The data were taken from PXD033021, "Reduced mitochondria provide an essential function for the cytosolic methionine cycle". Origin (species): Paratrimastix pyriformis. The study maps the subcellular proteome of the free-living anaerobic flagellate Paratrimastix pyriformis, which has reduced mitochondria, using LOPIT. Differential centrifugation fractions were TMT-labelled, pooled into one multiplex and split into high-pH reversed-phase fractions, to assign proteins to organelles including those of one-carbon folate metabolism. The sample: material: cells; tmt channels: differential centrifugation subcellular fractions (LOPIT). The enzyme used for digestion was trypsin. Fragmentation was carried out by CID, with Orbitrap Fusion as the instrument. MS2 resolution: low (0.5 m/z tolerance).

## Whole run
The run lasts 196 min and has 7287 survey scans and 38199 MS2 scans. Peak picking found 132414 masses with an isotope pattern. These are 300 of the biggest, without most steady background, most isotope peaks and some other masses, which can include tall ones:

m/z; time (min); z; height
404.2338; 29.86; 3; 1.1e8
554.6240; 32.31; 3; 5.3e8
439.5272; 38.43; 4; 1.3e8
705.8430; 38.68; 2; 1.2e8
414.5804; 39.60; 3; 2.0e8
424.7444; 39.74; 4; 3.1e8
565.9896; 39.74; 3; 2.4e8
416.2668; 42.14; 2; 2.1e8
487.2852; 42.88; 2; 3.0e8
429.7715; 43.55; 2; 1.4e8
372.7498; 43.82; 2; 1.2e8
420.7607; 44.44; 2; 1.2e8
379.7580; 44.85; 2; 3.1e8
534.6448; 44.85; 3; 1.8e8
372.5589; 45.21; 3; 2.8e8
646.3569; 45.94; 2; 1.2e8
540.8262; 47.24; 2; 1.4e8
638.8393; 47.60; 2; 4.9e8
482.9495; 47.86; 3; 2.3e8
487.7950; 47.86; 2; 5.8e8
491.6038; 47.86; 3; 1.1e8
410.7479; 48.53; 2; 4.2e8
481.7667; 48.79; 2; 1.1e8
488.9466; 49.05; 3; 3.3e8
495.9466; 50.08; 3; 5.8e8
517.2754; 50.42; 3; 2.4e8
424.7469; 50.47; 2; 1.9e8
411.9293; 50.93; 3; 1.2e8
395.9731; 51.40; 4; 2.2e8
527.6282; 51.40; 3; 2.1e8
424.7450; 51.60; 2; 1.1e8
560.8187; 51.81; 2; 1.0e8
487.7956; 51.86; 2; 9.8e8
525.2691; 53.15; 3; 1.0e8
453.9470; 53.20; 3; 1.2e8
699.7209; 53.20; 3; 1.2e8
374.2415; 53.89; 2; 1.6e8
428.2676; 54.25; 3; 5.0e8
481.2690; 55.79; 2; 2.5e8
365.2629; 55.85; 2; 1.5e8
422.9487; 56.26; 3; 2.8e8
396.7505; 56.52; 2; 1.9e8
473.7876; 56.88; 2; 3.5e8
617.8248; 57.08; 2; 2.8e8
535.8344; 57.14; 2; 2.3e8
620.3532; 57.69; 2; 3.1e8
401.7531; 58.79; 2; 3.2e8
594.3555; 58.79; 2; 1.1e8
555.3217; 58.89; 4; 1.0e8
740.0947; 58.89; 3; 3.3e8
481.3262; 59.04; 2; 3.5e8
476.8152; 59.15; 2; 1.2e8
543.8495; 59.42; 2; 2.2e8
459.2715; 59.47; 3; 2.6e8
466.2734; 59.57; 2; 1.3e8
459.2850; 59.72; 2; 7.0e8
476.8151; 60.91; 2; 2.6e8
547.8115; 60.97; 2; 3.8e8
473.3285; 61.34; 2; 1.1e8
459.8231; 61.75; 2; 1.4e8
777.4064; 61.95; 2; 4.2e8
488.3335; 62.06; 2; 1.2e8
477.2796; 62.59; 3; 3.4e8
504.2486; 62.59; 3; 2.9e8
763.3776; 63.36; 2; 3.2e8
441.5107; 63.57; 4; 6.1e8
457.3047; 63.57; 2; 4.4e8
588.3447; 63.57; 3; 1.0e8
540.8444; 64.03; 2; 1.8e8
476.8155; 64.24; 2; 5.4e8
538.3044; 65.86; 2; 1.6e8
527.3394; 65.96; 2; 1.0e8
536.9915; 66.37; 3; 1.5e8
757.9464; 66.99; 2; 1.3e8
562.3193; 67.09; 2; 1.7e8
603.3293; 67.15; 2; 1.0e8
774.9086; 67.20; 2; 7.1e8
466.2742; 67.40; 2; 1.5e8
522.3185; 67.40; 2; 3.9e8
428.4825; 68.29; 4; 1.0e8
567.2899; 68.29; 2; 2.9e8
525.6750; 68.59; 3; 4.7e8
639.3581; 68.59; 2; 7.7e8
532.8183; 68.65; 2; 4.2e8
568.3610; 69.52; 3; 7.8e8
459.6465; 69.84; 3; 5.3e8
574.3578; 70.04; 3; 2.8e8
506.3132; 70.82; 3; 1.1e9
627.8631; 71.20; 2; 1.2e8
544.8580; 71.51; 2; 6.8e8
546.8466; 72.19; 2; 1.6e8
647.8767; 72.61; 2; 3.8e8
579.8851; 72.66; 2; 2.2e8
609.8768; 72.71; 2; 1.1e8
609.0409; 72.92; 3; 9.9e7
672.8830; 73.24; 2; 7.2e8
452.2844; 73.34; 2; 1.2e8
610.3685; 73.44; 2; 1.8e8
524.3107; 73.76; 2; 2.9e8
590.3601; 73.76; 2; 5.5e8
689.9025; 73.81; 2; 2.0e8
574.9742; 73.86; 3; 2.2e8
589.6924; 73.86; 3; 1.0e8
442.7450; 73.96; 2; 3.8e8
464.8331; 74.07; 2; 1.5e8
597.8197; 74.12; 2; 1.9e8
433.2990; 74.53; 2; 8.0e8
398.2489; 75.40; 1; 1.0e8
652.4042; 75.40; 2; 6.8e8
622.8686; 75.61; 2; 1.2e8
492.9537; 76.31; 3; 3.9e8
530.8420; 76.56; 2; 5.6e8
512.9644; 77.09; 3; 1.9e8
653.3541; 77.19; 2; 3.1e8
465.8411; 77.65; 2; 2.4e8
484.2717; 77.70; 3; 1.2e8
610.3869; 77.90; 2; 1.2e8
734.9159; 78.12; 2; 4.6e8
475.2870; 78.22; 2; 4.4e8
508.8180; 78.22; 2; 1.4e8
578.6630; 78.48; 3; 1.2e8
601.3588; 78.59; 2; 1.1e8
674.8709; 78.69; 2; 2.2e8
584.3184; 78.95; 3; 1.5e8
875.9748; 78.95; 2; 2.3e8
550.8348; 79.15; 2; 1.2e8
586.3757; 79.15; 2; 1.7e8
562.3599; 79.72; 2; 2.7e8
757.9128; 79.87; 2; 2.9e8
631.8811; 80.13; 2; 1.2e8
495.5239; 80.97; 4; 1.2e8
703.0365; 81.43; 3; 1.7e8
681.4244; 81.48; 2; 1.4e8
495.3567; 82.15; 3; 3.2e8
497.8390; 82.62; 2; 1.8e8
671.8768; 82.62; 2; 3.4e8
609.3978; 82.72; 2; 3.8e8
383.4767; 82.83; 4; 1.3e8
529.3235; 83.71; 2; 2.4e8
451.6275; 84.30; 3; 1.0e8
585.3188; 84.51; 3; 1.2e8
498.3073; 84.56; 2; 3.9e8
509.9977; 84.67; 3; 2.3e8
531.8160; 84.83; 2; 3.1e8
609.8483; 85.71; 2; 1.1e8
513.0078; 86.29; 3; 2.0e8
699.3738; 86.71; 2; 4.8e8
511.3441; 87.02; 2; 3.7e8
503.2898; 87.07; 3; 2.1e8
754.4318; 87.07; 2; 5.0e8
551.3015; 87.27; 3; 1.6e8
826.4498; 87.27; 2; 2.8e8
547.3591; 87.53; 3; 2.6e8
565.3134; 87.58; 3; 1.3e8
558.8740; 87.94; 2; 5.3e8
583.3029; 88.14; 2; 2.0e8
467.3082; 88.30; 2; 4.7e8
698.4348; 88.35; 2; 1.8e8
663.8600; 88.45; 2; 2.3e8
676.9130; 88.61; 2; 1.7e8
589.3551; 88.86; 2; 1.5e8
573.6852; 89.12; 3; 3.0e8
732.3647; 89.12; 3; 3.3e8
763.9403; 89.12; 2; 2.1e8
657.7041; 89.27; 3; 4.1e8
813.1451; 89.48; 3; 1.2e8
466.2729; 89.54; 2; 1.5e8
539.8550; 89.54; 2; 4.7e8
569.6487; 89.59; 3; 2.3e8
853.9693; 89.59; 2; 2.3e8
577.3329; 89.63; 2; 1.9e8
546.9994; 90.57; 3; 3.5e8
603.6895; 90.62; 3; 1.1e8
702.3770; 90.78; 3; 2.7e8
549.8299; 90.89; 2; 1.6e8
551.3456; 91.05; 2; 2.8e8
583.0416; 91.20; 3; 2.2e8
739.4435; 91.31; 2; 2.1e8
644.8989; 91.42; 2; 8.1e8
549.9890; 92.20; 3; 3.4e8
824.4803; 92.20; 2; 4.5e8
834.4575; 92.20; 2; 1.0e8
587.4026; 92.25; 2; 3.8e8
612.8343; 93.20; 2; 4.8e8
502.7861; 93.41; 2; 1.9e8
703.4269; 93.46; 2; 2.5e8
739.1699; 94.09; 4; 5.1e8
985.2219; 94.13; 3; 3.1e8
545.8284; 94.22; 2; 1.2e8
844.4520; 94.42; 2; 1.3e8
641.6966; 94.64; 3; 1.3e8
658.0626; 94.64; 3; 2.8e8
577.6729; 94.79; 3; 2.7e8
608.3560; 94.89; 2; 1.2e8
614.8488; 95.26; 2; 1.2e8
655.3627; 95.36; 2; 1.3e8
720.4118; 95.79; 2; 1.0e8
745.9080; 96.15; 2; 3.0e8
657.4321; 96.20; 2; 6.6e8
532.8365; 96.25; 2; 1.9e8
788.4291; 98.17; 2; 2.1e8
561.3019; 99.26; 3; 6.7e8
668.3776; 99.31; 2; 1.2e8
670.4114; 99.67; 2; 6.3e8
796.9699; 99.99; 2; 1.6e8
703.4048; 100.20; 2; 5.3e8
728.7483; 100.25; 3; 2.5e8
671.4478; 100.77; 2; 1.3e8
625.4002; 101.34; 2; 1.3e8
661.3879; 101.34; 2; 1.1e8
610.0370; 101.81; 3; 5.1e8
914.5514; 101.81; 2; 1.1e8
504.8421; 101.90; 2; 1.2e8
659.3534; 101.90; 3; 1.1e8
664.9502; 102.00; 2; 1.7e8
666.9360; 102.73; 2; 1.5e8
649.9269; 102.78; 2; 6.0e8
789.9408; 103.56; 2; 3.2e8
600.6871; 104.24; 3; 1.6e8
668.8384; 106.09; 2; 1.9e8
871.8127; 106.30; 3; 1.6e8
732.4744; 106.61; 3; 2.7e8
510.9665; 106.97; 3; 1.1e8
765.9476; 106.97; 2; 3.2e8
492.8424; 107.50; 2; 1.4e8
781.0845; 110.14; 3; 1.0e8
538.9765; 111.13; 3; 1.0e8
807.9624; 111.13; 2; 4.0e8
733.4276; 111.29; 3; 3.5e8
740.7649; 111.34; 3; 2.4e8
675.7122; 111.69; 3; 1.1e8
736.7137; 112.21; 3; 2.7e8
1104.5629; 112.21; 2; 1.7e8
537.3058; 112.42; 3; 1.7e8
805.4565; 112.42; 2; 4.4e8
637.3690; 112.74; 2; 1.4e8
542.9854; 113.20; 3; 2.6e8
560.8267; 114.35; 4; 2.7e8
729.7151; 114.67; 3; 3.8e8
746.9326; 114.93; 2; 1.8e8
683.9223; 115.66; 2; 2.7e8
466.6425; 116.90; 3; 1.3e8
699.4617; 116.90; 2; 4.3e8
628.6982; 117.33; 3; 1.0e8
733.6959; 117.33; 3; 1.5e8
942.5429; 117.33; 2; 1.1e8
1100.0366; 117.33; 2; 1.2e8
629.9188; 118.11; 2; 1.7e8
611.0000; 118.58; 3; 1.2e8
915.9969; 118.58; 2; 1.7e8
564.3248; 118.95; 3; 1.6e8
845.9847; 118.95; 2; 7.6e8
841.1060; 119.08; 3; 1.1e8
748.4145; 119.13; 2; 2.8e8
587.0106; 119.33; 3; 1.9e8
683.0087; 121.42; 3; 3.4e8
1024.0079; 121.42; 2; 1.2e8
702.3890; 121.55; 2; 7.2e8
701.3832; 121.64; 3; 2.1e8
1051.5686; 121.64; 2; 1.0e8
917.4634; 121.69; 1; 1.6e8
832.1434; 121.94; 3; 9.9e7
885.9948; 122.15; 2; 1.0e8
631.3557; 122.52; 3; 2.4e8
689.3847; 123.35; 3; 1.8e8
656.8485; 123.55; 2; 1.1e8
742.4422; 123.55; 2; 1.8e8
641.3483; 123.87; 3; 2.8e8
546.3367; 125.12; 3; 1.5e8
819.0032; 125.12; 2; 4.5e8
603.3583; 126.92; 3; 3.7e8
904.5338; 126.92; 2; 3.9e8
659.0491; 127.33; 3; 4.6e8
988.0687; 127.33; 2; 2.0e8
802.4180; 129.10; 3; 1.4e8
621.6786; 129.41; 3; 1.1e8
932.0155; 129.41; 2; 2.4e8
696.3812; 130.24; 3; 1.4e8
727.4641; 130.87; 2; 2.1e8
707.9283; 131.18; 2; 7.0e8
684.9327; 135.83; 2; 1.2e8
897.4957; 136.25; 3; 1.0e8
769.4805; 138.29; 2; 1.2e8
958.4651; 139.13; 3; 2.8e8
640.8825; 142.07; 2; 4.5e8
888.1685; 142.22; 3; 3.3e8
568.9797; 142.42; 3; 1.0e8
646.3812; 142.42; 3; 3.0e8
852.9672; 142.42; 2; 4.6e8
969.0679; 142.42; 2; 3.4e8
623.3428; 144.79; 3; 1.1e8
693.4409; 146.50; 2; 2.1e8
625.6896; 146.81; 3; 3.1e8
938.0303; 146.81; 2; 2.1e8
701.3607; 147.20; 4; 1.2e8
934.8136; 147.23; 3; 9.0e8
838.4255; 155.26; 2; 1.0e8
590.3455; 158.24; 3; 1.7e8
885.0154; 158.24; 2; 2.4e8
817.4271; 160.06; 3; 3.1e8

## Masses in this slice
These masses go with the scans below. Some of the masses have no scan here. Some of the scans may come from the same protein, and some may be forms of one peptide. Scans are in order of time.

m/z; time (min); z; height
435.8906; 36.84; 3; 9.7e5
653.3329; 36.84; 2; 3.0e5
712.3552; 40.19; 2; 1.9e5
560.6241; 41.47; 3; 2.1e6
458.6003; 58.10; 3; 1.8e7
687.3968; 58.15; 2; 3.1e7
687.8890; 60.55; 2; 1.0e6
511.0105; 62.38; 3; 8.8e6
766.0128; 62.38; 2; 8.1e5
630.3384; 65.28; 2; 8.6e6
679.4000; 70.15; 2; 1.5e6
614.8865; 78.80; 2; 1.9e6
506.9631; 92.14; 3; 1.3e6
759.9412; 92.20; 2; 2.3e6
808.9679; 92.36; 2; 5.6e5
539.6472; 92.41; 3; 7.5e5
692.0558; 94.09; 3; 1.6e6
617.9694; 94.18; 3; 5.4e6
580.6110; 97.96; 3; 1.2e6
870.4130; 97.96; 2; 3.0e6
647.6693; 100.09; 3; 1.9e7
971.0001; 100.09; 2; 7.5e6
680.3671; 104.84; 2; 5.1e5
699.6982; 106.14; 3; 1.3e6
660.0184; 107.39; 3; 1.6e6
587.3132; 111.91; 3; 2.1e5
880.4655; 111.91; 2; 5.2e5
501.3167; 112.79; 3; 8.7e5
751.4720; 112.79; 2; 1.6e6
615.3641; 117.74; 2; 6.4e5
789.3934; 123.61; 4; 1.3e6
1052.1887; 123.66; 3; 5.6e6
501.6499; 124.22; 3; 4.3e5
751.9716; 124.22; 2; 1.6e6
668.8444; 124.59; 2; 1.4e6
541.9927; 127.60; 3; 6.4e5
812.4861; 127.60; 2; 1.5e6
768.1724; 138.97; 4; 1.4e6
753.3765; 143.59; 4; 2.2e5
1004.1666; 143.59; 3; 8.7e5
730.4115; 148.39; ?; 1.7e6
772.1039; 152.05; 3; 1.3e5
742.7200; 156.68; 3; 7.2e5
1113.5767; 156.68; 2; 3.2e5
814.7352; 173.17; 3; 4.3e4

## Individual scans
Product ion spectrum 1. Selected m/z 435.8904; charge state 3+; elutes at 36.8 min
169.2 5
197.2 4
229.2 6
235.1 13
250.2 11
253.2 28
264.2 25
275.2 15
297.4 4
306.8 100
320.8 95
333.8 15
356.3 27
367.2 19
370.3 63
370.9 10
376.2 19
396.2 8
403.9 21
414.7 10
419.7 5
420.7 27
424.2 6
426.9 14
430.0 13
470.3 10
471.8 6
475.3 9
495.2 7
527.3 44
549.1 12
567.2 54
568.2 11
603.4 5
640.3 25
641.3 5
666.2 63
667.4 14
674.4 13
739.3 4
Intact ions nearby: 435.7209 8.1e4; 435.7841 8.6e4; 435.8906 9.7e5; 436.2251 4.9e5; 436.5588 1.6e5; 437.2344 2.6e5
Annotated peaks: [(253.2, "y2 +PH"), (567.2, "y5 +EGQ"), (666.2, "y6 +V"), (333.8, "y6^2"), (470.3, "y8^2 +C(cam)I"), (367.2, "b1 +(tmt)-H"), (264.2, "b2^2 +C(cam)"), (640.3, "b3 +I"), (320.8, "b3^2"), (739.3, "b4 +V"), (370.3, "b4^2"), (235.1, "y2-18"), (275.2, "y5-18^2"), (527.3, "b2 or b7^2"), (430.0, "prec-18^3"), (568.2, "y5 13C"), (641.3, "b3 13C"), (667.4, "y6 13C")]
Top hit: (tmt)-HC(cam)IVEGQPH
Confidence in the match: fairly high, 95%
Source protein: Vesicle-fusing ATPase (PAPYR_9960, A0ABQ8UCR1)

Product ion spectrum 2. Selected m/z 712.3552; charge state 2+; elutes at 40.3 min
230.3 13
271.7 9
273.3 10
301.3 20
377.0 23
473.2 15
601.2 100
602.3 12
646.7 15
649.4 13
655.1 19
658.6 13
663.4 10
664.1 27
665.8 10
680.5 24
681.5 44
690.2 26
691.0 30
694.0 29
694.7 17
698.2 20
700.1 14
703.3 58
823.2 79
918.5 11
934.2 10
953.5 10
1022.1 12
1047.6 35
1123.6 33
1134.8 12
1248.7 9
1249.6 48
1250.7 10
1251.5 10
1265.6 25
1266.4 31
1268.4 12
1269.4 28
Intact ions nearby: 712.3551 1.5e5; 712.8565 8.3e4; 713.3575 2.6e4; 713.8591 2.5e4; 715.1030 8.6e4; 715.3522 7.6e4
Annotated peaks: [(377.0, "y3 +SDR"), (823.2, "y7"), (1123.6, "y10 +TAQ"), (301.3, "b1 +(tmt)-A"), (473.2, "b3 +TA"), (601.2, "b4 +Q"), (698.2, "b5 +P"), (918.5, "b7 +GY"), (1047.6, "b8 +E"), (1134.8, "b9 +S"), (1249.6, "b10 +D"), (680.5, "b5-18"), (273.3, "a1"), (703.3, "prec-18^2"), (602.3, "b4 13C"), (1250.7, "b10 13C")]
Top hit: (tmt)-ATAQPGYESDR
Confidence in the match: high, 99%
Source protein: Dipeptidyl-peptidase 4 (PAPYR_119, A0ABQ8UZB7)

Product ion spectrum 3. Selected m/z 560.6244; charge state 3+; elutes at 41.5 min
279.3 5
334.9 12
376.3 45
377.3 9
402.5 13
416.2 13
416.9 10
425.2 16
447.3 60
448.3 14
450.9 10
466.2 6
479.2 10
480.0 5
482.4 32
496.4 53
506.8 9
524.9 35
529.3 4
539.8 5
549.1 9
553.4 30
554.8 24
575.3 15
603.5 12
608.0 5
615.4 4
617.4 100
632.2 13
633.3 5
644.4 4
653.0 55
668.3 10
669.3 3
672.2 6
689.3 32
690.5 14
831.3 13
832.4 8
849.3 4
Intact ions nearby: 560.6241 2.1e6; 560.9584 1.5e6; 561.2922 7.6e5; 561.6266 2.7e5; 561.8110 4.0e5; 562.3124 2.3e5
Annotated peaks: [(376.3, "y1 +K(tmt)"), (447.3, "y2 +A"), (575.3, "y3 +Q"), (632.2, "y4 +G"), (689.3, "y5 +G"), (849.3, "y6 +C(cam)"), (425.2, "y6^2"), (506.8, "y7^2 +Y"), (466.2, "b2 +(tmt)-VH"), (668.3, "b4 +SD"), (334.9, "b4^2"), (831.3, "b5 +Y"), (416.2, "b5^2"), (496.4, "b6^2 +C(cam)"), (524.9, "b7^2 +G"), (617.4, "b9^2 +GQ"), (653.0, "b10^2 +A"), (672.2, "y5-17"), (553.4, "b8^2 or b3"), (554.8, "prec-18^3"), (377.3, "y1 13C"), (633.3, "y4 13C"), (669.3, "b4 13C"), (690.5, "y5 13C"), (832.4, "b5 13C")]
Top hit: (tmt)-VHSDYC(cam)GGQAK(tmt)
Confidence in the match: high, 99%
Source protein: Uncharacterized protein (PAPYR_8391, A0ABQ8UEX9)

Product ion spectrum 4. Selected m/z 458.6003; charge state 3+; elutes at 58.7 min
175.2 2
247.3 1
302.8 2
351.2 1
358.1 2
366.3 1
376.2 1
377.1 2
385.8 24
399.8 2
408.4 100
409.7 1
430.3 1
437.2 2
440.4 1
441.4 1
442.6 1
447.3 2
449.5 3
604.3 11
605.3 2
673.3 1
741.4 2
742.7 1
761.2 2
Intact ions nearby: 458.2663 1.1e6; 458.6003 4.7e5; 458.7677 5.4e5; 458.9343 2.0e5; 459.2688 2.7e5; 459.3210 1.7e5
Annotated peaks: [(673.3, "y4"), (385.8, "y5^2 +P"), (449.5, "y6^2 +Q"), (604.3, "b3 +(tmt)-M(ox)VQ"), (605.3, "b3 13C")]
Top hit: (tmt)-M(ox)VQPPEAK(tmt)
Confidence in the match: high, 99%
Source protein: NAD(P) transhydrogenase, mitochondrial (PAPYR_8461, B0F474)

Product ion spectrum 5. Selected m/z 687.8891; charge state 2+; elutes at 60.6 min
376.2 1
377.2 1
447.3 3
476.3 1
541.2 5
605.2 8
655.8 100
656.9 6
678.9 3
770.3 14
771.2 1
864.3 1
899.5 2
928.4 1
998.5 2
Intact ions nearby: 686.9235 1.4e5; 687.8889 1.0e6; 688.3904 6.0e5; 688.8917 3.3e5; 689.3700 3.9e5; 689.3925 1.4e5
Annotated peaks: [(376.2, "y1 +K(tmt)"), (447.3, "y2 +A"), (770.3, "y5 +PPE"), (998.5, "y7 +VQ(deam)"), (377.2, "b1 +(tmt)-M(ox)"), (476.3, "b2 +V"), (605.2, "b3 +Q(deam)"), (928.4, "b6 +PPE"), (678.9, "prec-18^2"), (771.2, "y5 13C")]
Top hit: (tmt)-M(ox)VQ(deam)PPEAK(tmt)
Confidence in the match: high, 99%
Source protein: NAD(P) transhydrogenase, mitochondrial (PAPYR_8461, B0F474)

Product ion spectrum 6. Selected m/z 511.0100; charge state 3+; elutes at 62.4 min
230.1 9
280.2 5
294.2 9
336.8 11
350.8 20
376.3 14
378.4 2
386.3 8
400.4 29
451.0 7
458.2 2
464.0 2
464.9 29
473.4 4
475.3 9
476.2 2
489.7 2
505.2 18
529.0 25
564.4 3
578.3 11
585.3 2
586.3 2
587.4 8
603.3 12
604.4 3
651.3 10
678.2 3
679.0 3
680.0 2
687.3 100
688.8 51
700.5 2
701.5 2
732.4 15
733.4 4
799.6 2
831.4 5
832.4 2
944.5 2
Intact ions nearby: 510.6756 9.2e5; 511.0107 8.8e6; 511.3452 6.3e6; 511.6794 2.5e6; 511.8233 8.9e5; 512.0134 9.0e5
Annotated peaks: [(376.3, "y1 +K(tmt)"), (475.3, "y2 +V"), (603.3, "y3 +Q"), (732.4, "y4 +E"), (831.4, "y5 +V"), (944.5, "y6 +I"), (587.4, "b1 +(tmt)-K(tmt)"), (294.2, "b1^2"), (700.5, "b2 +I"), (350.8, "b2^2"), (799.6, "b3 +V"), (400.4, "b3^2"), (464.9, "b4^2 +E"), (529.0, "b5^2 +Q"), (578.3, "b6^2 +V"), (586.3, "y3-17"), (505.2, "prec-18^3"), (476.2, "y2 13C"), (604.4, "y3 13C"), (733.4, "y4 13C"), (832.4, "y5 13C")]
Top hit: (tmt)-K(tmt)IVEQVK(tmt)
Confidence in the match: high, 99%
Source protein: Vesicle-fusing ATPase (PAPYR_9960, A0ABQ8UCR1)

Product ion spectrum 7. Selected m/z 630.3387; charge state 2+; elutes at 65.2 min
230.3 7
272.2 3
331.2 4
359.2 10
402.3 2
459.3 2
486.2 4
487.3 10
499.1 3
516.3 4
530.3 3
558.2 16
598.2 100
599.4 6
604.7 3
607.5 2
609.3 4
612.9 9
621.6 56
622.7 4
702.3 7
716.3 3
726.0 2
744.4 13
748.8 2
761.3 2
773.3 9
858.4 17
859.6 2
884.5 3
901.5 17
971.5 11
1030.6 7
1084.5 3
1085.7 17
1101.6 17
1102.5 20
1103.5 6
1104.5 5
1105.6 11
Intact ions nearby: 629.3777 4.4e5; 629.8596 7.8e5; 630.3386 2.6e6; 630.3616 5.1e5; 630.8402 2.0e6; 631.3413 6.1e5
Annotated peaks: [(402.3, "y3 +LNR"), (516.3, "y4 +N"), (702.3, "y5 +W"), (773.3, "y6 +A"), (901.5, "y7 +Q"), (359.2, "b1 +(tmt)-E"), (487.3, "b2 +Q"), (558.2, "b3 +A"), (744.4, "b4 +W"), (858.4, "b5 +N"), (971.5, "b6 +L"), (1085.7, "b7 +N"), (272.2, "y2-17"), (884.5, "y7-17"), (331.2, "a1"), (459.3, "a2"), (530.3, "a3"), (621.6, "prec-18^2")]
Top hit: (tmt)-EQAWNLNR
Confidence in the match: high, 99%
Source protein: Dipeptidyl-peptidase 4 (PAPYR_119, A0ABQ8UZB7)

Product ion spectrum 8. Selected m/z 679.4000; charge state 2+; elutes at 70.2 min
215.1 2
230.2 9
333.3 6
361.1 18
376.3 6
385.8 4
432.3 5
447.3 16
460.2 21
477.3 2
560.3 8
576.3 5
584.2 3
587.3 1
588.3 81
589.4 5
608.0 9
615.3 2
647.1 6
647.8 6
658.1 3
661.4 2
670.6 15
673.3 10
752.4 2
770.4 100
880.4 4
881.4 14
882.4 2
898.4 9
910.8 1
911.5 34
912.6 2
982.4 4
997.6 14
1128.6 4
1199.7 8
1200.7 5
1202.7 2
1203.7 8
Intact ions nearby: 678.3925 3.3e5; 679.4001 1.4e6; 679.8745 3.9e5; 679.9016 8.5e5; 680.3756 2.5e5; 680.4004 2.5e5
Against scan 4, this peptide measures about 15.99 Da lighter. The peaks in common include that scan's y4 and y5^2. Shifted by that mass: that scan's b3 to 588.3.
Annotated peaks: [(376.3, "y1 +K(tmt)"), (447.3, "y2 +A"), (576.3, "y3 +E"), (673.3, "y4 +P"), (770.4, "y5 +P"), (385.8, "y5^2"), (898.4, "y6 +Q"), (997.6, "y7 +V"), (361.1, "b1 +(tmt)-M"), (460.2, "b2 +V"), (588.3, "b3 +Q"), (911.5, "b6 +PPE"), (982.4, "b7 +A"), (752.4, "y5-18"), (880.4, "y6-18"), (881.4, "y6-17"), (333.3, "a1"), (432.3, "a2"), (560.3, "a3"), (670.6, "prec-18^2"), (589.4, "b3 13C"), (882.4, "y6-17 13C"), (912.6, "b6 13C")]
Top hit: (tmt)-MVQPPEAK(tmt)
Confidence in the match: high, 99%
Source protein: NAD(P) transhydrogenase, mitochondrial (PAPYR_8461, B0F474)

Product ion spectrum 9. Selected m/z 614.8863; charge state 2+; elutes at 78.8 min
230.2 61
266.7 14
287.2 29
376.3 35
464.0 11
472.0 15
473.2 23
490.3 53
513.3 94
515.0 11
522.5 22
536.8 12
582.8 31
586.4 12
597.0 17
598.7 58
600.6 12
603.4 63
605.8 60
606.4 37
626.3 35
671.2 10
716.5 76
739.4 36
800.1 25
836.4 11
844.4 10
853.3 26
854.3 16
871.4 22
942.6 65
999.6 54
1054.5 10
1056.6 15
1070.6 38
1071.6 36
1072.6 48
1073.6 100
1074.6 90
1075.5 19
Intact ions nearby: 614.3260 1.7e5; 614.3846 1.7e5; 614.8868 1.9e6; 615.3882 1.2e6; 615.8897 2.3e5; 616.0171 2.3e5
Annotated peaks: [(376.3, "y1 +K(tmt)"), (490.3, "y2 +N"), (603.4, "y3 +L"), (716.5, "y4 +I"), (942.6, "y6 +PE"), (472.0, "y6^2"), (287.2, "b1 +(tmt)-G"), (513.3, "b3 +PE"), (626.3, "b4 +I"), (739.4, "b5 +L"), (473.2, "y2-17"), (586.4, "y3-17"), (605.8, "prec-18^2")]
Top hit: (tmt)-GPEILNK(tmt)
Confidence in the match: medium, 70%
Could also be: (tmt)-GPELLNK(tmt) - very low, 25%
Source protein: Vesicle-fusing ATPase (PAPYR_9960, A0ABQ8UCR1)

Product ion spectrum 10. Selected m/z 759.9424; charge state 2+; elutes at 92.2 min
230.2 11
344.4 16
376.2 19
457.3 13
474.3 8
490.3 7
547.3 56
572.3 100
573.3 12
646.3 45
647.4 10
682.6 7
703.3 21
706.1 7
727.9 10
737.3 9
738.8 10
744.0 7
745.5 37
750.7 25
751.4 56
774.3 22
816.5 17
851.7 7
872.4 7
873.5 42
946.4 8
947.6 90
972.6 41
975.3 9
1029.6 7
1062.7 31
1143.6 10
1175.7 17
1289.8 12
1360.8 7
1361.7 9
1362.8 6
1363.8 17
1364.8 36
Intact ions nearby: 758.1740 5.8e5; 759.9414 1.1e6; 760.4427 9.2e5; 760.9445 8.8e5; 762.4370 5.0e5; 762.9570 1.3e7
Annotated peaks: [(376.2, "y1 +K(tmt)"), (946.4, "y7"), (474.3, "b2 +(tmt)-DE"), (872.4, "b6"), (1143.6, "b9 +TAV"), (457.3, "y2-18"), (751.4, "prec-18^2")]
Top hit: (tmt)-DEVADITAVK(tmt)
Confidence in the match: fairly high, 90%
Source protein: Bromodomain and PHD finger-containing protein 1 (PAPYR_6106, A0ABQ8UI98)

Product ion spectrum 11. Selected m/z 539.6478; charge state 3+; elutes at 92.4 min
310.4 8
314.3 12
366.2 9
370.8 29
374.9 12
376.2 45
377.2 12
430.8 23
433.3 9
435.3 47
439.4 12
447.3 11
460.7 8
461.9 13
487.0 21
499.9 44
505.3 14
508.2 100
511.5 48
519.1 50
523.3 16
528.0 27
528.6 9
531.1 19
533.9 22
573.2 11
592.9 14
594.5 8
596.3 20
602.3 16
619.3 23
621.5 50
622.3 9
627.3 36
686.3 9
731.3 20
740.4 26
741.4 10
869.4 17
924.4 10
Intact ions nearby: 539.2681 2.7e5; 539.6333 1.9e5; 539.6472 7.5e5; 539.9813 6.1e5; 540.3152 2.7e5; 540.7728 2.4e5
Annotated peaks: [(376.2, "y1 +K(tmt)"), (505.3, "y2 +E"), (619.3, "y3 +N"), (439.4, "y5^2 +EE"), (627.3, "b4"), (740.4, "b5 +L"), (370.8, "b5^2"), (869.4, "b6 +E"), (435.3, "b6^2"), (499.9, "b7^2 +E"), (621.5, "b9^2 +NE"), (602.3, "y3-17"), (731.3, "y4-17"), (377.2, "y1 13C"), (741.4, "b5 13C")]
Top hit: (tmt)-LNAVLEENEK(tmt)
Confidence in the match: high, 99%
Source protein: Uncharacterized protein (PAPYR_9784, A0ABQ8UA69)

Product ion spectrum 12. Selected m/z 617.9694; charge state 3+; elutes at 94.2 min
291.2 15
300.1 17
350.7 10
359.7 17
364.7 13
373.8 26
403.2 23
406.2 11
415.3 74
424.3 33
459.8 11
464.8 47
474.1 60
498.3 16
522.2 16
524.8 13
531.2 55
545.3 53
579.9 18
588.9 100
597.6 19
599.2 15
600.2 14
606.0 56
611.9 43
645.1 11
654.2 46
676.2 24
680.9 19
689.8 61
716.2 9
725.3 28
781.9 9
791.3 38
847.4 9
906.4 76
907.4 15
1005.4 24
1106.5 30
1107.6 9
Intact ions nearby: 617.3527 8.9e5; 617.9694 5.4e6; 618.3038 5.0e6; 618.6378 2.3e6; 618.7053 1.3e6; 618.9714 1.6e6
Annotated peaks: [(403.2, "y3 +IDR"), (474.1, "y4 +A"), (545.3, "y5 +A"), (676.2, "y6 +M"), (791.3, "y7 +D"), (906.4, "y8 +D"), (1005.4, "y9 +V"), (1106.5, "y10 +T"), (498.3, "b2 +(tmt)-MH"), (599.2, "b3 +T"), (300.1, "b3^2"), (373.8, "b4^2 +F"), (847.4, "b5 +T"), (424.3, "b5^2"), (531.2, "b7^2 +VD"), (588.9, "b8^2 +D"), (654.2, "b9^2 +M"), (689.8, "b10^2 +A"), (725.3, "b11^2 +A"), (781.9, "b12^2 +I"), (522.2, "b7-18^2"), (579.9, "b8-18^2"), (645.1, "b9-18^2"), (680.9, "b10-18^2"), (611.9, "prec-18^3"), (907.4, "y8 13C"), (1107.6, "y10 13C")]
Top hit: (tmt)-MHTFTVDDMAAIDR
Confidence in the match: high, 99%
Source protein: Dipeptidyl-peptidase 4 (PAPYR_119, A0ABQ8UZB7)

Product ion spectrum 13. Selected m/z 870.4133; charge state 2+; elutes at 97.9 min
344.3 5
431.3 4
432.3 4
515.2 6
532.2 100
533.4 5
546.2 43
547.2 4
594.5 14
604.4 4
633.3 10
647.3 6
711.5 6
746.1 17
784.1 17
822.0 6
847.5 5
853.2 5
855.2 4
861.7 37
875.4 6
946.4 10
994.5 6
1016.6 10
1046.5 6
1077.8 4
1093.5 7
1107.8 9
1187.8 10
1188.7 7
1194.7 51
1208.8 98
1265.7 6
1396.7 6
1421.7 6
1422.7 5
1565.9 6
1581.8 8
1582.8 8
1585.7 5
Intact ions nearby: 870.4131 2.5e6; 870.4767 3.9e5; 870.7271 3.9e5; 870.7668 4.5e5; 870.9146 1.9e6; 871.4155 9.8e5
Annotated peaks: [(532.2, "y4"), (647.3, "y5 +D"), (994.5, "y8 +EAF"), (1107.8, "y9 +I"), (1194.7, "y10 +S"), (1396.7, "y12 +SD"), (344.3, "b1 +(tmt)-N"), (431.3, "b2 +S"), (546.2, "b3 +D"), (633.3, "b4 +S"), (746.1, "b5 +I"), (875.4, "b6 +E"), (946.4, "b7 +A"), (1093.5, "b8 +F"), (1208.8, "b9 +D"), (1265.7, "b10 +G"), (1565.9, "b12 +WN"), (515.2, "y4-17"), (861.7, "prec-18^2"), (533.4, "y4 13C"), (547.2, "b3 13C")]
Top hit: (tmt)-NSDSIEAFDGWNR
Confidence in the match: high, 99%
Source protein: Uncharacterized protein (PAPYR_8391, A0ABQ8UEX9)

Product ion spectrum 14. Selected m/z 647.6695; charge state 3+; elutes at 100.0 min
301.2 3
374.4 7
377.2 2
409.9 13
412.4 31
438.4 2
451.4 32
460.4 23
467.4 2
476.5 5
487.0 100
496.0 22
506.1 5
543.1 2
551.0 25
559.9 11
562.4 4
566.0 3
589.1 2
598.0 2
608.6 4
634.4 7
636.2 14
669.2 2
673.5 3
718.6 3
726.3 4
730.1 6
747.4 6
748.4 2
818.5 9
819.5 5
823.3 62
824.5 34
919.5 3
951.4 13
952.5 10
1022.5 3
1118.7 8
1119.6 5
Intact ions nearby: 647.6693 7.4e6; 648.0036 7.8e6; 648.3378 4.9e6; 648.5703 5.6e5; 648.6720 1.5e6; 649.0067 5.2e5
Against scan 2, this peptide measures about 517.29 Da heavier. Recurring here: that scan's y3 and y7. Moved by the same mass: that scan's b1 to 818.5 (b6 here), b4 to 1118.7 (b9 here).
Annotated peaks: [(377.2, "y3 +SDR"), (506.1, "y4 +E"), (669.2, "y5 +Y"), (726.3, "y6 +G"), (823.3, "y7 +P"), (412.4, "y7^2"), (951.4, "y8 +Q"), (1022.5, "y9 +A"), (562.4, "y10^2 +T"), (598.0, "y11^2 +A"), (634.4, "b4"), (747.4, "b5 +L"), (818.5, "b6 +A"), (409.9, "b6^2"), (919.5, "b7 +T"), (460.4, "b7^2"), (496.0, "b8^2 +A"), (1118.7, "b9 +Q"), (559.9, "b9^2"), (487.0, "b8-18^2"), (551.0, "b9-18^2"), (748.4, "b5 13C"), (819.5, "b6 13C"), (824.5, "y7 13C"), (952.5, "y8 13C"), (1119.6, "b9 13C")]
Top hit: (tmt)-SVAFLATAQPGYESDR
Confidence in the match: high, 99%
Source protein: Dipeptidyl-peptidase 4 (PAPYR_119, A0ABQ8UZB7)

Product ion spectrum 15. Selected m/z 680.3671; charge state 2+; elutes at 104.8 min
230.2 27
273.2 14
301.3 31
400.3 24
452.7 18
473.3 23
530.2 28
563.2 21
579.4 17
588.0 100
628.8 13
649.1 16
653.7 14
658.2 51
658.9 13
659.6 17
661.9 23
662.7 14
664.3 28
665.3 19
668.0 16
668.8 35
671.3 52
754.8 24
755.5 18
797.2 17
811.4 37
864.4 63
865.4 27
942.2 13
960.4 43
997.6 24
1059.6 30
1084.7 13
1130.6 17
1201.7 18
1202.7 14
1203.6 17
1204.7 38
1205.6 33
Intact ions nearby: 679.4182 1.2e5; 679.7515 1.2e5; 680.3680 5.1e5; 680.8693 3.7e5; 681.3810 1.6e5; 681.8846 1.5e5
Annotated peaks: [(960.4, "y7"), (1059.6, "y8 +V"), (530.2, "y8^2"), (301.3, "b1 +(tmt)-A"), (400.3, "b2 +V"), (563.2, "b3 +Y"), (664.3, "b4 +T"), (811.4, "b5 +F"), (997.6, "b6 +W"), (1084.7, "b7 +S"), (273.2, "a1"), (671.3, "prec-18^2")]
Top hit: (tmt)-AVYTFWSTR
Confidence in the match: high, 99%
Source protein: Vesicle-fusing ATPase (PAPYR_9960, A0ABQ8UCR1)

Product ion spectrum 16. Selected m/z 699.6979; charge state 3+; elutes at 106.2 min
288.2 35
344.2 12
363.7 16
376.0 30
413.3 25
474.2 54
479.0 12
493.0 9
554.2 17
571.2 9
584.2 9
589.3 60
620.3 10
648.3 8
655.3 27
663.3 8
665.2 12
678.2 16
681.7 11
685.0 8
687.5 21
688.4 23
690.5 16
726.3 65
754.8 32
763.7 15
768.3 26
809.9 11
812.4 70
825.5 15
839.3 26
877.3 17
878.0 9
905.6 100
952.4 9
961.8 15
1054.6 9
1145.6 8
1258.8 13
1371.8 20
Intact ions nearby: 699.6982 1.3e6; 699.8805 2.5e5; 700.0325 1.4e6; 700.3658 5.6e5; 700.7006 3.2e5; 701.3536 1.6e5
Annotated peaks: [(288.2, "y2 +LR"), (474.2, "y4 +GE"), (589.3, "y5 +N(deam)"), (726.3, "y6 +H"), (363.7, "y6^2"), (839.3, "y7 +I"), (952.4, "y8 +I"), (665.2, "y11^2 +GC(cam)C(cam)"), (877.3, "y15^2"), (344.2, "b1 +(tmt)-N"), (554.2, "b3 +PI"), (655.3, "b4 +T"), (768.3, "b5 +I"), (825.5, "b6 +G"), (1145.6, "b8 +C(cam)C(cam)"), (1258.8, "b9 +I"), (1371.8, "b10 +I"), (754.8, "b11^2 +H"), (812.4, "b12^2 +N(deam)"), (905.6, "b14^2 +GE"), (961.8, "b15^2 +L"), (571.2, "y5-18"), (413.3, "a2 or b6^2")]
Top hit: (tmt)-NPITIGC(cam)C(cam)IIHN(deam)GELR
Confidence in the match: high, 99%
Source protein: NAD(P) transhydrogenase, mitochondrial (PAPYR_8461, B0F474)

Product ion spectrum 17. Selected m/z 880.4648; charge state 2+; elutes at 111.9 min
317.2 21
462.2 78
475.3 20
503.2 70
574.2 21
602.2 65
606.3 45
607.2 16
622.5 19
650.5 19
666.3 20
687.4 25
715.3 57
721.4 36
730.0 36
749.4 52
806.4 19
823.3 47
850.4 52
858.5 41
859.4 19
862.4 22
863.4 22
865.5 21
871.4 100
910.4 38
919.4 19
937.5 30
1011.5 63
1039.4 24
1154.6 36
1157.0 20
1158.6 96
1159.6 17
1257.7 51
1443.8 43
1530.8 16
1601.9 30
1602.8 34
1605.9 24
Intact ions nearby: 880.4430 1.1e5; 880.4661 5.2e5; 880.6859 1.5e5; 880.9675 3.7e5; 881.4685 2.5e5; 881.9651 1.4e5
Annotated peaks: [(823.3, "y7"), (910.4, "y8 +S"), (1011.5, "y9 +T"), (1158.6, "y10 +F"), (1257.7, "y11 +V"), (1443.8, "y12 +W"), (317.2, "b1 +(tmt)-S"), (503.2, "b2 +W"), (602.2, "b3 +V"), (749.4, "b4 +F"), (850.4, "b5 +T"), (937.5, "b6 +S"), (806.4, "y7-17"), (919.4, "b6-18"), (475.3, "a2"), (574.2, "a3"), (721.4, "a4"), (871.4, "prec-18^2"), (1159.6, "y10 13C")]
Top hit: (tmt)-SWVFTSPSSTYIR
Confidence in the match: high, 99%
Source protein: Uncharacterized protein (PAPYR_8391, A0ABQ8UEX9)

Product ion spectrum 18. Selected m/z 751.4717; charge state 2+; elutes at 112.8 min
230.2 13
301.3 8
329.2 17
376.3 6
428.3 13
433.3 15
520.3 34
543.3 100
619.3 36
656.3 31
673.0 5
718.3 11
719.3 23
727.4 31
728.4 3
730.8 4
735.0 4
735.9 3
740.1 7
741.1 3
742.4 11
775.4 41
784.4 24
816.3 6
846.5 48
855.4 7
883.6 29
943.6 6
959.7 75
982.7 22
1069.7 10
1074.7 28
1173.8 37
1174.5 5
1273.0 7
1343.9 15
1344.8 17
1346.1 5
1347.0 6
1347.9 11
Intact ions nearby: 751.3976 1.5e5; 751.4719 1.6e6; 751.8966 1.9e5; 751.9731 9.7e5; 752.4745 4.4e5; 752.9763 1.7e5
Annotated peaks: [(376.3, "y1 +K(tmt)"), (433.3, "y2 +G"), (520.3, "y3 +S"), (619.3, "y4 +V"), (718.3, "y5 +V"), (775.4, "y6 +G"), (846.5, "y7 +A"), (959.7, "y8 +I"), (1074.7, "y9 +D"), (1173.8, "y10 +V"), (329.2, "b1 +(tmt)-V"), (428.3, "b2 +V"), (543.3, "b3 +D"), (656.3, "b4 +I"), (727.4, "b5 +A"), (784.4, "b6 +G"), (883.6, "b7 +V"), (982.7, "b8 +V"), (1069.7, "b9 +S"), (301.3, "a1"), (742.4, "prec-18^2"), (728.4, "b5 13C")]
Top hit: (tmt)-VVDIAGVVSGK(tmt)
Confidence in the match: high, 99%
Source protein: Vesicle-fusing ATPase (PAPYR_9960, A0ABQ8UCR1)

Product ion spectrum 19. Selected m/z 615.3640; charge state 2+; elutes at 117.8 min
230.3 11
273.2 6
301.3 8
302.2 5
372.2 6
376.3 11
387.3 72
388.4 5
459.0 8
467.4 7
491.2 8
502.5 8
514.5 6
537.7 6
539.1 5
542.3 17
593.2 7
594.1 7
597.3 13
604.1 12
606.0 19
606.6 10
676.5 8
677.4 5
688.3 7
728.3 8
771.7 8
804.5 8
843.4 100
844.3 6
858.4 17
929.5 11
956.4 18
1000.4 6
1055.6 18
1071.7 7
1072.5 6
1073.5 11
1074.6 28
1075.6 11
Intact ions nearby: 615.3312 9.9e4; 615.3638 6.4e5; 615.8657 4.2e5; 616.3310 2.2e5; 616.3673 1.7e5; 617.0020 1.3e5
Annotated peaks: [(387.3, "y3 +LVR"), (502.5, "y4 +D"), (688.3, "y5 +W"), (858.4, "y7 +GL"), (929.5, "y8 +A"), (301.3, "b1 +(tmt)-A"), (372.2, "b2 +A"), (542.3, "b4 +GL"), (728.3, "b5 +W"), (843.4, "b6 +D"), (956.4, "b7 +L"), (1055.6, "b8 +V"), (273.2, "a1"), (606.6, "prec-18^2"), (388.4, "y3 13C"), (844.3, "b6 13C")]
Top hit: (tmt)-AAGLWDLVR
Confidence in the match: high, 99%
Source protein: cysteine-S-conjugate beta-lyase (PAPYR_8999, A0ABQ8UGI6)

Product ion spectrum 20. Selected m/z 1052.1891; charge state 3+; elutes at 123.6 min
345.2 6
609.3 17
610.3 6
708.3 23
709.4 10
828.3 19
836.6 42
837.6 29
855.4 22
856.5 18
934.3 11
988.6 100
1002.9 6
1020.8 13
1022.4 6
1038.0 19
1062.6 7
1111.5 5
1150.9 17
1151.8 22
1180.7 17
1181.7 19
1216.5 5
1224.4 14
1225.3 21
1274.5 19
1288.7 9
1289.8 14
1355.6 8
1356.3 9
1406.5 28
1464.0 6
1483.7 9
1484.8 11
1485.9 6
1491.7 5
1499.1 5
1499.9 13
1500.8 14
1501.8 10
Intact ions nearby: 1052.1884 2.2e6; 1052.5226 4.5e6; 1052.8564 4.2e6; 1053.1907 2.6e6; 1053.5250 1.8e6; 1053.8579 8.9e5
Annotated peaks: [(1062.6, "y9"), (1288.7, "y11 +PE"), (836.6, "y14^2 +QVR"), (1150.9, "y20^2"), (1224.4, "y21^2 +F"), (1355.6, "y23^2 +YV"), (345.2, "b1 +(tmt)-D"), (609.3, "b3 +TY"), (708.3, "b4 +V"), (855.4, "b5 +F"), (1180.7, "b8 +PLD"), (1483.7, "b11 +STD"), (1111.5, "b17^2"), (1038.0, "b16-18^2"), (934.3, "y8 or b14^2"), (1274.5, "b20-18^2 or b20-17^2"), (610.3, "b3 13C"), (709.4, "b4 13C")]
Top hit: (tmt)-DTYVFPLDSTDQVRPEQIAC(cam)GMVQR
Confidence in the match: fairly high, 90%
Source protein: Vesicle-fusing ATPase (PAPYR_9960, A0ABQ8UCR1)

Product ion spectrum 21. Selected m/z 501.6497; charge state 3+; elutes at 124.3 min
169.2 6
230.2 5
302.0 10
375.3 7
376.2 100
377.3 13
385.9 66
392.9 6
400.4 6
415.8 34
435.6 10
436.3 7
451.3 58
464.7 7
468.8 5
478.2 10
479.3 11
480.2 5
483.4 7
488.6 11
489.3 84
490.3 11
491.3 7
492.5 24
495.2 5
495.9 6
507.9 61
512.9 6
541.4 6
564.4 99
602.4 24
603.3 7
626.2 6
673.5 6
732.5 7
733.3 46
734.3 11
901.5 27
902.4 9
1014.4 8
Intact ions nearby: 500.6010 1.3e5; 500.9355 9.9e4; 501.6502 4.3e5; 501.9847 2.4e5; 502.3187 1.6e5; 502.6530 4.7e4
Annotated peaks: [(376.2, "y1 +K(tmt)"), (489.3, "y2 +I"), (602.4, "y3 +L"), (302.0, "y3^2"), (673.5, "y4 +A"), (385.9, "y5^2 +P"), (733.3, "b5"), (415.8, "b6^2 +P"), (901.5, "b7 +A"), (451.3, "b7^2"), (1014.4, "b8 +L"), (507.9, "b8^2"), (564.4, "b9^2 +I"), (479.3, "y7-17^2 or y7-18^2"), (377.3, "y1 13C"), (490.3, "y2 13C"), (603.3, "y3 13C"), (734.3, "b5 13C"), (902.4, "b7 13C")]
Top hit: (tmt)-ELGGFPALIK(tmt)
Confidence in the match: fairly high, 90%
Source protein: Vacuolar protein 8 (PAPYR_4553, A0ABQ8UMI9)

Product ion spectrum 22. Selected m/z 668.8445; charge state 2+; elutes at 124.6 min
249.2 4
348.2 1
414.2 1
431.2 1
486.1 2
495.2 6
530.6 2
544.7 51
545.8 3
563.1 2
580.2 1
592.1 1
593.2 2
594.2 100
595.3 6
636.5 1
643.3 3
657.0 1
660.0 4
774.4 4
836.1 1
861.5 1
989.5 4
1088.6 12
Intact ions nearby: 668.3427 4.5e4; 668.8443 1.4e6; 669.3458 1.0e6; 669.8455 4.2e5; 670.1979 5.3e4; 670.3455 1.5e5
Annotated peaks: [(249.2, "y2 +VM"), (348.2, "y3 +V"), (643.3, "b4"), (774.4, "b5 +M"), (861.5, "b6 +S"), (989.5, "b7 +Q"), (1088.6, "b8 +V"), (660.0, "prec-18^2")]
Top hit: (tmt)-NADIMSQVVM
Confidence in the match: fairly high, 90%
Source protein: Dipeptidyl-peptidase 4 (PAPYR_119, A0ABQ8UZB7)

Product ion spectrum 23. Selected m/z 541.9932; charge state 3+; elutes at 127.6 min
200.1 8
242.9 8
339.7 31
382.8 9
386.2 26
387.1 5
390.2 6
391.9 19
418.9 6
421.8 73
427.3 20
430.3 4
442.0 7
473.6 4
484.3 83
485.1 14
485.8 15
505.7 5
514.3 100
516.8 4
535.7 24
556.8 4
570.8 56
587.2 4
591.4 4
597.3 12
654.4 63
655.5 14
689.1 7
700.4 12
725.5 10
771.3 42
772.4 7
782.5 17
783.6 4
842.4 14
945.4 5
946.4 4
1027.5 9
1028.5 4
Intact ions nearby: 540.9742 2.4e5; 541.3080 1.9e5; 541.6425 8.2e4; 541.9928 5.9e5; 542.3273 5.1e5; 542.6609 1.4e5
Annotated peaks: [(484.3, "y4"), (597.3, "y5 +L"), (654.4, "y6 +G"), (782.5, "y7 +Q"), (391.9, "y7^2"), (427.3, "y8^2 +A"), (587.2, "b3 +(tmt)-LED"), (700.4, "b4 +L"), (771.3, "b5 +A"), (386.2, "b5^2"), (842.4, "b6 +A"), (421.8, "b6^2"), (485.8, "b7^2 +Q"), (1027.5, "b8 +G"), (514.3, "b8^2"), (570.8, "b9^2 +L"), (725.5, "b12^2 +PIV"), (382.8, "y7-18^2"), (485.1, "y4 13C"), (655.5, "y6 13C"), (772.4, "b5 13C"), (783.6, "y7 13C"), (1028.5, "b8 13C")]
Top hit: (tmt)-LEDLAAQGLPIVR
Confidence in the match: high, 99%
Source protein: Vacuolar protein 8 (PAPYR_4553, A0ABQ8UMI9)

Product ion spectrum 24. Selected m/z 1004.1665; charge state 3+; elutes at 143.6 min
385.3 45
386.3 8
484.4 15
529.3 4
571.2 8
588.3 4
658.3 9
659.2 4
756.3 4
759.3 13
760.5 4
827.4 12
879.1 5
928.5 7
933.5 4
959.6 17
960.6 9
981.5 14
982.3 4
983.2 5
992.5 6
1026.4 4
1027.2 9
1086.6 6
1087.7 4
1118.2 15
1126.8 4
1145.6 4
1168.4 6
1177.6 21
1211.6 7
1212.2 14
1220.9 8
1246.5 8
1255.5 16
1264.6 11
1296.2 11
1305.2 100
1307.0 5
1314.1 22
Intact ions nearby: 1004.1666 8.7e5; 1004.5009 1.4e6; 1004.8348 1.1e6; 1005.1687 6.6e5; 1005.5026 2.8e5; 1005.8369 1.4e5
Annotated peaks: [(385.3, "y3 +PLR"), (484.4, "y4 +V"), (571.2, "y5 +S"), (658.3, "y6 +S"), (759.3, "y7 +T"), (959.6, "y9 +SL"), (1145.6, "y10 +W"), (529.3, "b3 +(tmt)-EAV"), (756.3, "b5 +NL"), (827.4, "b6 +A"), (928.5, "b7 +T"), (1086.6, "b9 +AS"), (933.5, "b16^2"), (1026.4, "b17^2 +W"), (1126.8, "b19^2 +SL"), (1220.9, "b21^2 +TS"), (981.5, "b8-18"), (1211.6, "b21-18^2"), (386.3, "y3 13C"), (659.2, "y6 13C"), (760.5, "y7 13C"), (960.6, "y9 13C"), (982.3, "b8-18 13C"), (1087.7, "b9 13C")]
Top hit: (tmt)-EAVNLATASSDGSC(cam)C(cam)LWSLTSSVPLR
Confidence in the match: fairly high, 90%
Source protein: Uncharacterized protein (PAPYR_10438, A0ABQ8UBN8)

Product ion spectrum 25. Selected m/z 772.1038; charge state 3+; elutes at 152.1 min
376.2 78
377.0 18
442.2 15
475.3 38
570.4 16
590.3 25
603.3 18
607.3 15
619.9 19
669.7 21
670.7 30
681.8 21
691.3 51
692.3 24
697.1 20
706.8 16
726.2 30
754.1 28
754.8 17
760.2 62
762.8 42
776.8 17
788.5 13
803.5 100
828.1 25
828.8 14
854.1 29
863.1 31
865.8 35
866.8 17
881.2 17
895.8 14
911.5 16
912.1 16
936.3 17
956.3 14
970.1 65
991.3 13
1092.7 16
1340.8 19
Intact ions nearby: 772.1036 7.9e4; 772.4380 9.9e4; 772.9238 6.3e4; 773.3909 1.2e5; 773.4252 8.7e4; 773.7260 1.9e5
Annotated peaks: [(376.2, "y1 +K(tmt)"), (475.3, "y2 +V"), (590.3, "y3 +D"), (691.3, "y4 +T"), (936.3, "b6"), (669.7, "b10^2"), (726.2, "b11^2 +L"), (776.8, "b12^2 +T"), (863.1, "b14^2 +AT"), (970.1, "b16^2 +DV"), (803.5, "b13-18^2"), (854.1, "b14-18^2"), (911.5, "b15-18^2"), (607.3, "a3"), (603.3, "y9-17^2 or y9-18^2"), (377.0, "y1 13C"), (692.3, "y4 13C")]
Top hit: (tmt)-YLEVDSVGFVLTATDVK(tmt)
Confidence in the match: high, 99%
Source protein: Vesicle-fusing ATPase (PAPYR_9960, A0ABQ8UCR1)

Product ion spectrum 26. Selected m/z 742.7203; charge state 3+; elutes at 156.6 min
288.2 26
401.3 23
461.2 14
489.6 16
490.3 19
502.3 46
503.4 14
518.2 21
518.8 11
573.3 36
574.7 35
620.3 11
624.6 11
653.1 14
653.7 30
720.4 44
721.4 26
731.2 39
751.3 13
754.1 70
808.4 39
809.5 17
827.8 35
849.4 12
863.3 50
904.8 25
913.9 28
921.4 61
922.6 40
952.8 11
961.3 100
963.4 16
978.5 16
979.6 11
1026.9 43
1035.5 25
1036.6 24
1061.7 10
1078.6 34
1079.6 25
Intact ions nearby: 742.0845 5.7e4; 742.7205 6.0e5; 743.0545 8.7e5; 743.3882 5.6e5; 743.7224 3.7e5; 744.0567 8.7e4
Annotated peaks: [(288.2, "y2 +LR"), (401.3, "y3 +I"), (502.3, "y4 +T"), (573.3, "y5 +A"), (720.4, "y6 +F"), (849.4, "y7 +E"), (963.4, "y8 +N"), (1078.6, "y9 +D"), (653.7, "y12^2 +GGL"), (620.3, "b3 +(tmt)-FEN"), (751.3, "b4 +M"), (808.4, "b5 +G"), (921.4, "b6 +I"), (461.2, "b6^2"), (978.5, "b7 +G"), (1035.5, "b8 +G"), (574.7, "b9^2 +L"), (754.1, "b12^2 +DNE"), (827.8, "b13^2 +F"), (863.3, "b14^2 +A"), (913.9, "b15^2 +T"), (1026.9, "b17^2 +IL"), (503.4, "y4 13C"), (721.4, "y6 13C"), (809.5, "b5 13C"), (922.6, "b6 13C"), (979.6, "b7 13C"), (1079.6, "y9 13C")]
Top hit: (tmt)-FENMGIGGLDNEFATILR
Confidence in the match: high, 99%
Source protein: Vesicle-fusing ATPase (PAPYR_9960, A0ABQ8UCR1)

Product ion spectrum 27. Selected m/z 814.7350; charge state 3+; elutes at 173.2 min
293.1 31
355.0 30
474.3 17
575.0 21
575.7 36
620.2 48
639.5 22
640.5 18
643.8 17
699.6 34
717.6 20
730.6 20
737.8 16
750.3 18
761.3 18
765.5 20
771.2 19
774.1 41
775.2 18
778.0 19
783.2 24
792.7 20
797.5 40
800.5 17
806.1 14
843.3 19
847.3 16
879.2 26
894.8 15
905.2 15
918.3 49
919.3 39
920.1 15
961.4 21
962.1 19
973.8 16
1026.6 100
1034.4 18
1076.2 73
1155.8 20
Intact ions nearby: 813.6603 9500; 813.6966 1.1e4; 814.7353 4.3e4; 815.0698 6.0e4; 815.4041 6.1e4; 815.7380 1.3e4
Annotated peaks: [(293.1, "y2 +C(cam)N"), (750.3, "y7"), (918.3, "y9 +PA"), (620.2, "b4"), (1155.8, "b20^2"), (847.3, "b14^2 or b6-17")]
Top hit: (tmt)-GFSVPFTLAEDMPASSALVC(cam)N
Confidence in the match: fairly high, 85%
Source protein: Uncharacterized protein (PAPYR_8391, A0ABQ8UEX9)

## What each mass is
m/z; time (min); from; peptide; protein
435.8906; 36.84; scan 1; (tmt)-HC(cam)IVEGQPH; Vesicle-fusing ATPase (A0ABQ8UCR1)
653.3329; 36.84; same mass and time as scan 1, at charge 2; (tmt)-HC(cam)IVEGQPH; Vesicle-fusing ATPase (A0ABQ8UCR1)
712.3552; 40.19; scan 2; (tmt)-ATAQPGYESDR; Dipeptidyl-peptidase 4 (A0ABQ8UZB7)
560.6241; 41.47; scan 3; (tmt)-VHSDYC(cam)GGQAK(tmt); Uncharacterized protein (A0ABQ8UEX9)
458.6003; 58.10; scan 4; (tmt)-M(ox)VQPPEAK(tmt); NAD(P) transhydrogenase, mitochondrial (B0F474)
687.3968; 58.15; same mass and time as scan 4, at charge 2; (tmt)-M(ox)VQPPEAK(tmt); NAD(P) transhydrogenase, mitochondrial (B0F474)
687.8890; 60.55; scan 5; (tmt)-M(ox)VQ(deam)PPEAK(tmt); NAD(P) transhydrogenase, mitochondrial (B0F474)
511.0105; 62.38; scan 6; (tmt)-K(tmt)IVEQVK(tmt); Vesicle-fusing ATPase (A0ABQ8UCR1)
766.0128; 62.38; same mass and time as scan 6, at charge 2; (tmt)-K(tmt)IVEQVK(tmt); Vesicle-fusing ATPase (A0ABQ8UCR1)
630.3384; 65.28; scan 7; (tmt)-EQAWNLNR; Dipeptidyl-peptidase 4 (A0ABQ8UZB7)
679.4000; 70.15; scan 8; (tmt)-MVQPPEAK(tmt); NAD(P) transhydrogenase, mitochondrial (B0F474)
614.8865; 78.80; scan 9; (tmt)-GPEILNK(tmt) (I or L uncertain); Vesicle-fusing ATPase (A0ABQ8UCR1)
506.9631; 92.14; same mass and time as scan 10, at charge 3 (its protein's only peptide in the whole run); (tmt)-DEVADITAVK(tmt); Bromodomain and PHD finger-containing protein 1 (A0ABQ8UI98) (rests on one peptide)
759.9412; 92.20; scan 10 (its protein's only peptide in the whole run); (tmt)-DEVADITAVK(tmt); Bromodomain and PHD finger-containing protein 1 (A0ABQ8UI98) (rests on one peptide)
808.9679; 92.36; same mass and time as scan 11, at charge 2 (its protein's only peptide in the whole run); (tmt)-LNAVLEENEK(tmt); Uncharacterized protein (A0ABQ8UA69) (rests on one peptide)
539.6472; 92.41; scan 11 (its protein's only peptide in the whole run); (tmt)-LNAVLEENEK(tmt); Uncharacterized protein (A0ABQ8UA69) (rests on one peptide)
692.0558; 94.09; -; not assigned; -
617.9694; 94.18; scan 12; (tmt)-MHTFTVDDMAAIDR; Dipeptidyl-peptidase 4 (A0ABQ8UZB7)
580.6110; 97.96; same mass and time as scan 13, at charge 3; (tmt)-NSDSIEAFDGWNR; Uncharacterized protein (A0ABQ8UEX9)
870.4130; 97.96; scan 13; (tmt)-NSDSIEAFDGWNR; Uncharacterized protein (A0ABQ8UEX9)
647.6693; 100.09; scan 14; (tmt)-SVAFLATAQPGYESDR; Dipeptidyl-peptidase 4 (A0ABQ8UZB7)
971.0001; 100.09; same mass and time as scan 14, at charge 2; (tmt)-SVAFLATAQPGYESDR; Dipeptidyl-peptidase 4 (A0ABQ8UZB7)
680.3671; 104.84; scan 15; (tmt)-AVYTFWSTR; Vesicle-fusing ATPase (A0ABQ8UCR1)
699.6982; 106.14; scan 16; (tmt)-NPITIGC(cam)C(cam)IIHN(deam)GELR; NAD(P) transhydrogenase, mitochondrial (B0F474)
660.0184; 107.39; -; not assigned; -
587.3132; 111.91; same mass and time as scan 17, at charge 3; (tmt)-SWVFTSPSSTYIR; Uncharacterized protein (A0ABQ8UEX9)
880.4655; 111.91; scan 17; (tmt)-SWVFTSPSSTYIR; Uncharacterized protein (A0ABQ8UEX9)
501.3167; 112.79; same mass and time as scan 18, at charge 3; (tmt)-VVDIAGVVSGK(tmt); Vesicle-fusing ATPase (A0ABQ8UCR1)
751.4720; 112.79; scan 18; (tmt)-VVDIAGVVSGK(tmt); Vesicle-fusing ATPase (A0ABQ8UCR1)
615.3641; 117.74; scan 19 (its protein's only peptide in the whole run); (tmt)-AAGLWDLVR; cysteine-S-conjugate beta-lyase (A0ABQ8UGI6) (rests on one peptide)
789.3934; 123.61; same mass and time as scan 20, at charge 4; (tmt)-DTYVFPLDSTDQVRPEQIAC(cam)GMVQR; Vesicle-fusing ATPase (A0ABQ8UCR1)
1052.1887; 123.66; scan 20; (tmt)-DTYVFPLDSTDQVRPEQIAC(cam)GMVQR; Vesicle-fusing ATPase (A0ABQ8UCR1)
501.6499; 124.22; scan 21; (tmt)-ELGGFPALIK(tmt); Vacuolar protein 8 (A0ABQ8UMI9)
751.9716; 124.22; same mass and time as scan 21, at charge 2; (tmt)-ELGGFPALIK(tmt); Vacuolar protein 8 (A0ABQ8UMI9)
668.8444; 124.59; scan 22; (tmt)-NADIMSQVVM; Dipeptidyl-peptidase 4 (A0ABQ8UZB7)
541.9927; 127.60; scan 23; (tmt)-LEDLAAQGLPIVR; Vacuolar protein 8 (A0ABQ8UMI9)
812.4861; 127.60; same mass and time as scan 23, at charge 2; (tmt)-LEDLAAQGLPIVR; Vacuolar protein 8 (A0ABQ8UMI9)
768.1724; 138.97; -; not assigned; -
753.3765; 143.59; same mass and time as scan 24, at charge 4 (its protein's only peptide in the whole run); (tmt)-EAVNLATASSDGSC(cam)C(cam)LWSLTSSVPLR; Uncharacterized protein (A0ABQ8UBN8) (rests on one peptide)
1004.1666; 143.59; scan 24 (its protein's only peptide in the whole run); (tmt)-EAVNLATASSDGSC(cam)C(cam)LWSLTSSVPLR; Uncharacterized protein (A0ABQ8UBN8) (rests on one peptide)
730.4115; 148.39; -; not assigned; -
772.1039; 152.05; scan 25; (tmt)-YLEVDSVGFVLTATDVK(tmt); Vesicle-fusing ATPase (A0ABQ8UCR1)
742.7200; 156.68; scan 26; (tmt)-FENMGIGGLDNEFATILR; Vesicle-fusing ATPase (A0ABQ8UCR1)
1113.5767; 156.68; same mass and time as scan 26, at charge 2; (tmt)-FENMGIGGLDNEFATILR; Vesicle-fusing ATPase (A0ABQ8UCR1)
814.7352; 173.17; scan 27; (tmt)-GFSVPFTLAEDMPASSALVC(cam)N; Uncharacterized protein (A0ABQ8UEX9)

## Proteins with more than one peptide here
- Scans 1, 6, 9, 15, 18, 20, 25 and 26: 8 peptides of Vesicle-fusing ATPase (PAPYR_9960, A0ABQ8UCR1). These scans cover residues 307-315, 488-512, 556-562, 568-604, 660-677 and 732-738 of its 862 residues.
- Scans 2, 7, 12, 14 and 22: 5 peptides of Dipeptidyl-peptidase 4 (PAPYR_119, A0ABQ8UZB7). These scans cover residues 18-31, 257-264, 298-313 and 442-451 of its 741 residues.
- Scans 3, 13, 17 and 27: 4 peptides of Uncharacterized protein (PAPYR_8391, A0ABQ8UEX9). These scans cover residues 542-552, 578-590, 601-613 and 793-813 of its 1061 residues.
- Scans 4, 5, 8 and 16: 2 peptides of NAD(P) transhydrogenase, mitochondrial (PAPYR_8461, B0F474). These scans cover residues 892-907 and 914-921 of its 1151 residues.
- Scans 21 and 23: 2 peptides of Vacuolar protein 8 (PAPYR_4553, A0ABQ8UMI9). These scans cover residues 140-152 and 394-403 of its 940 residues.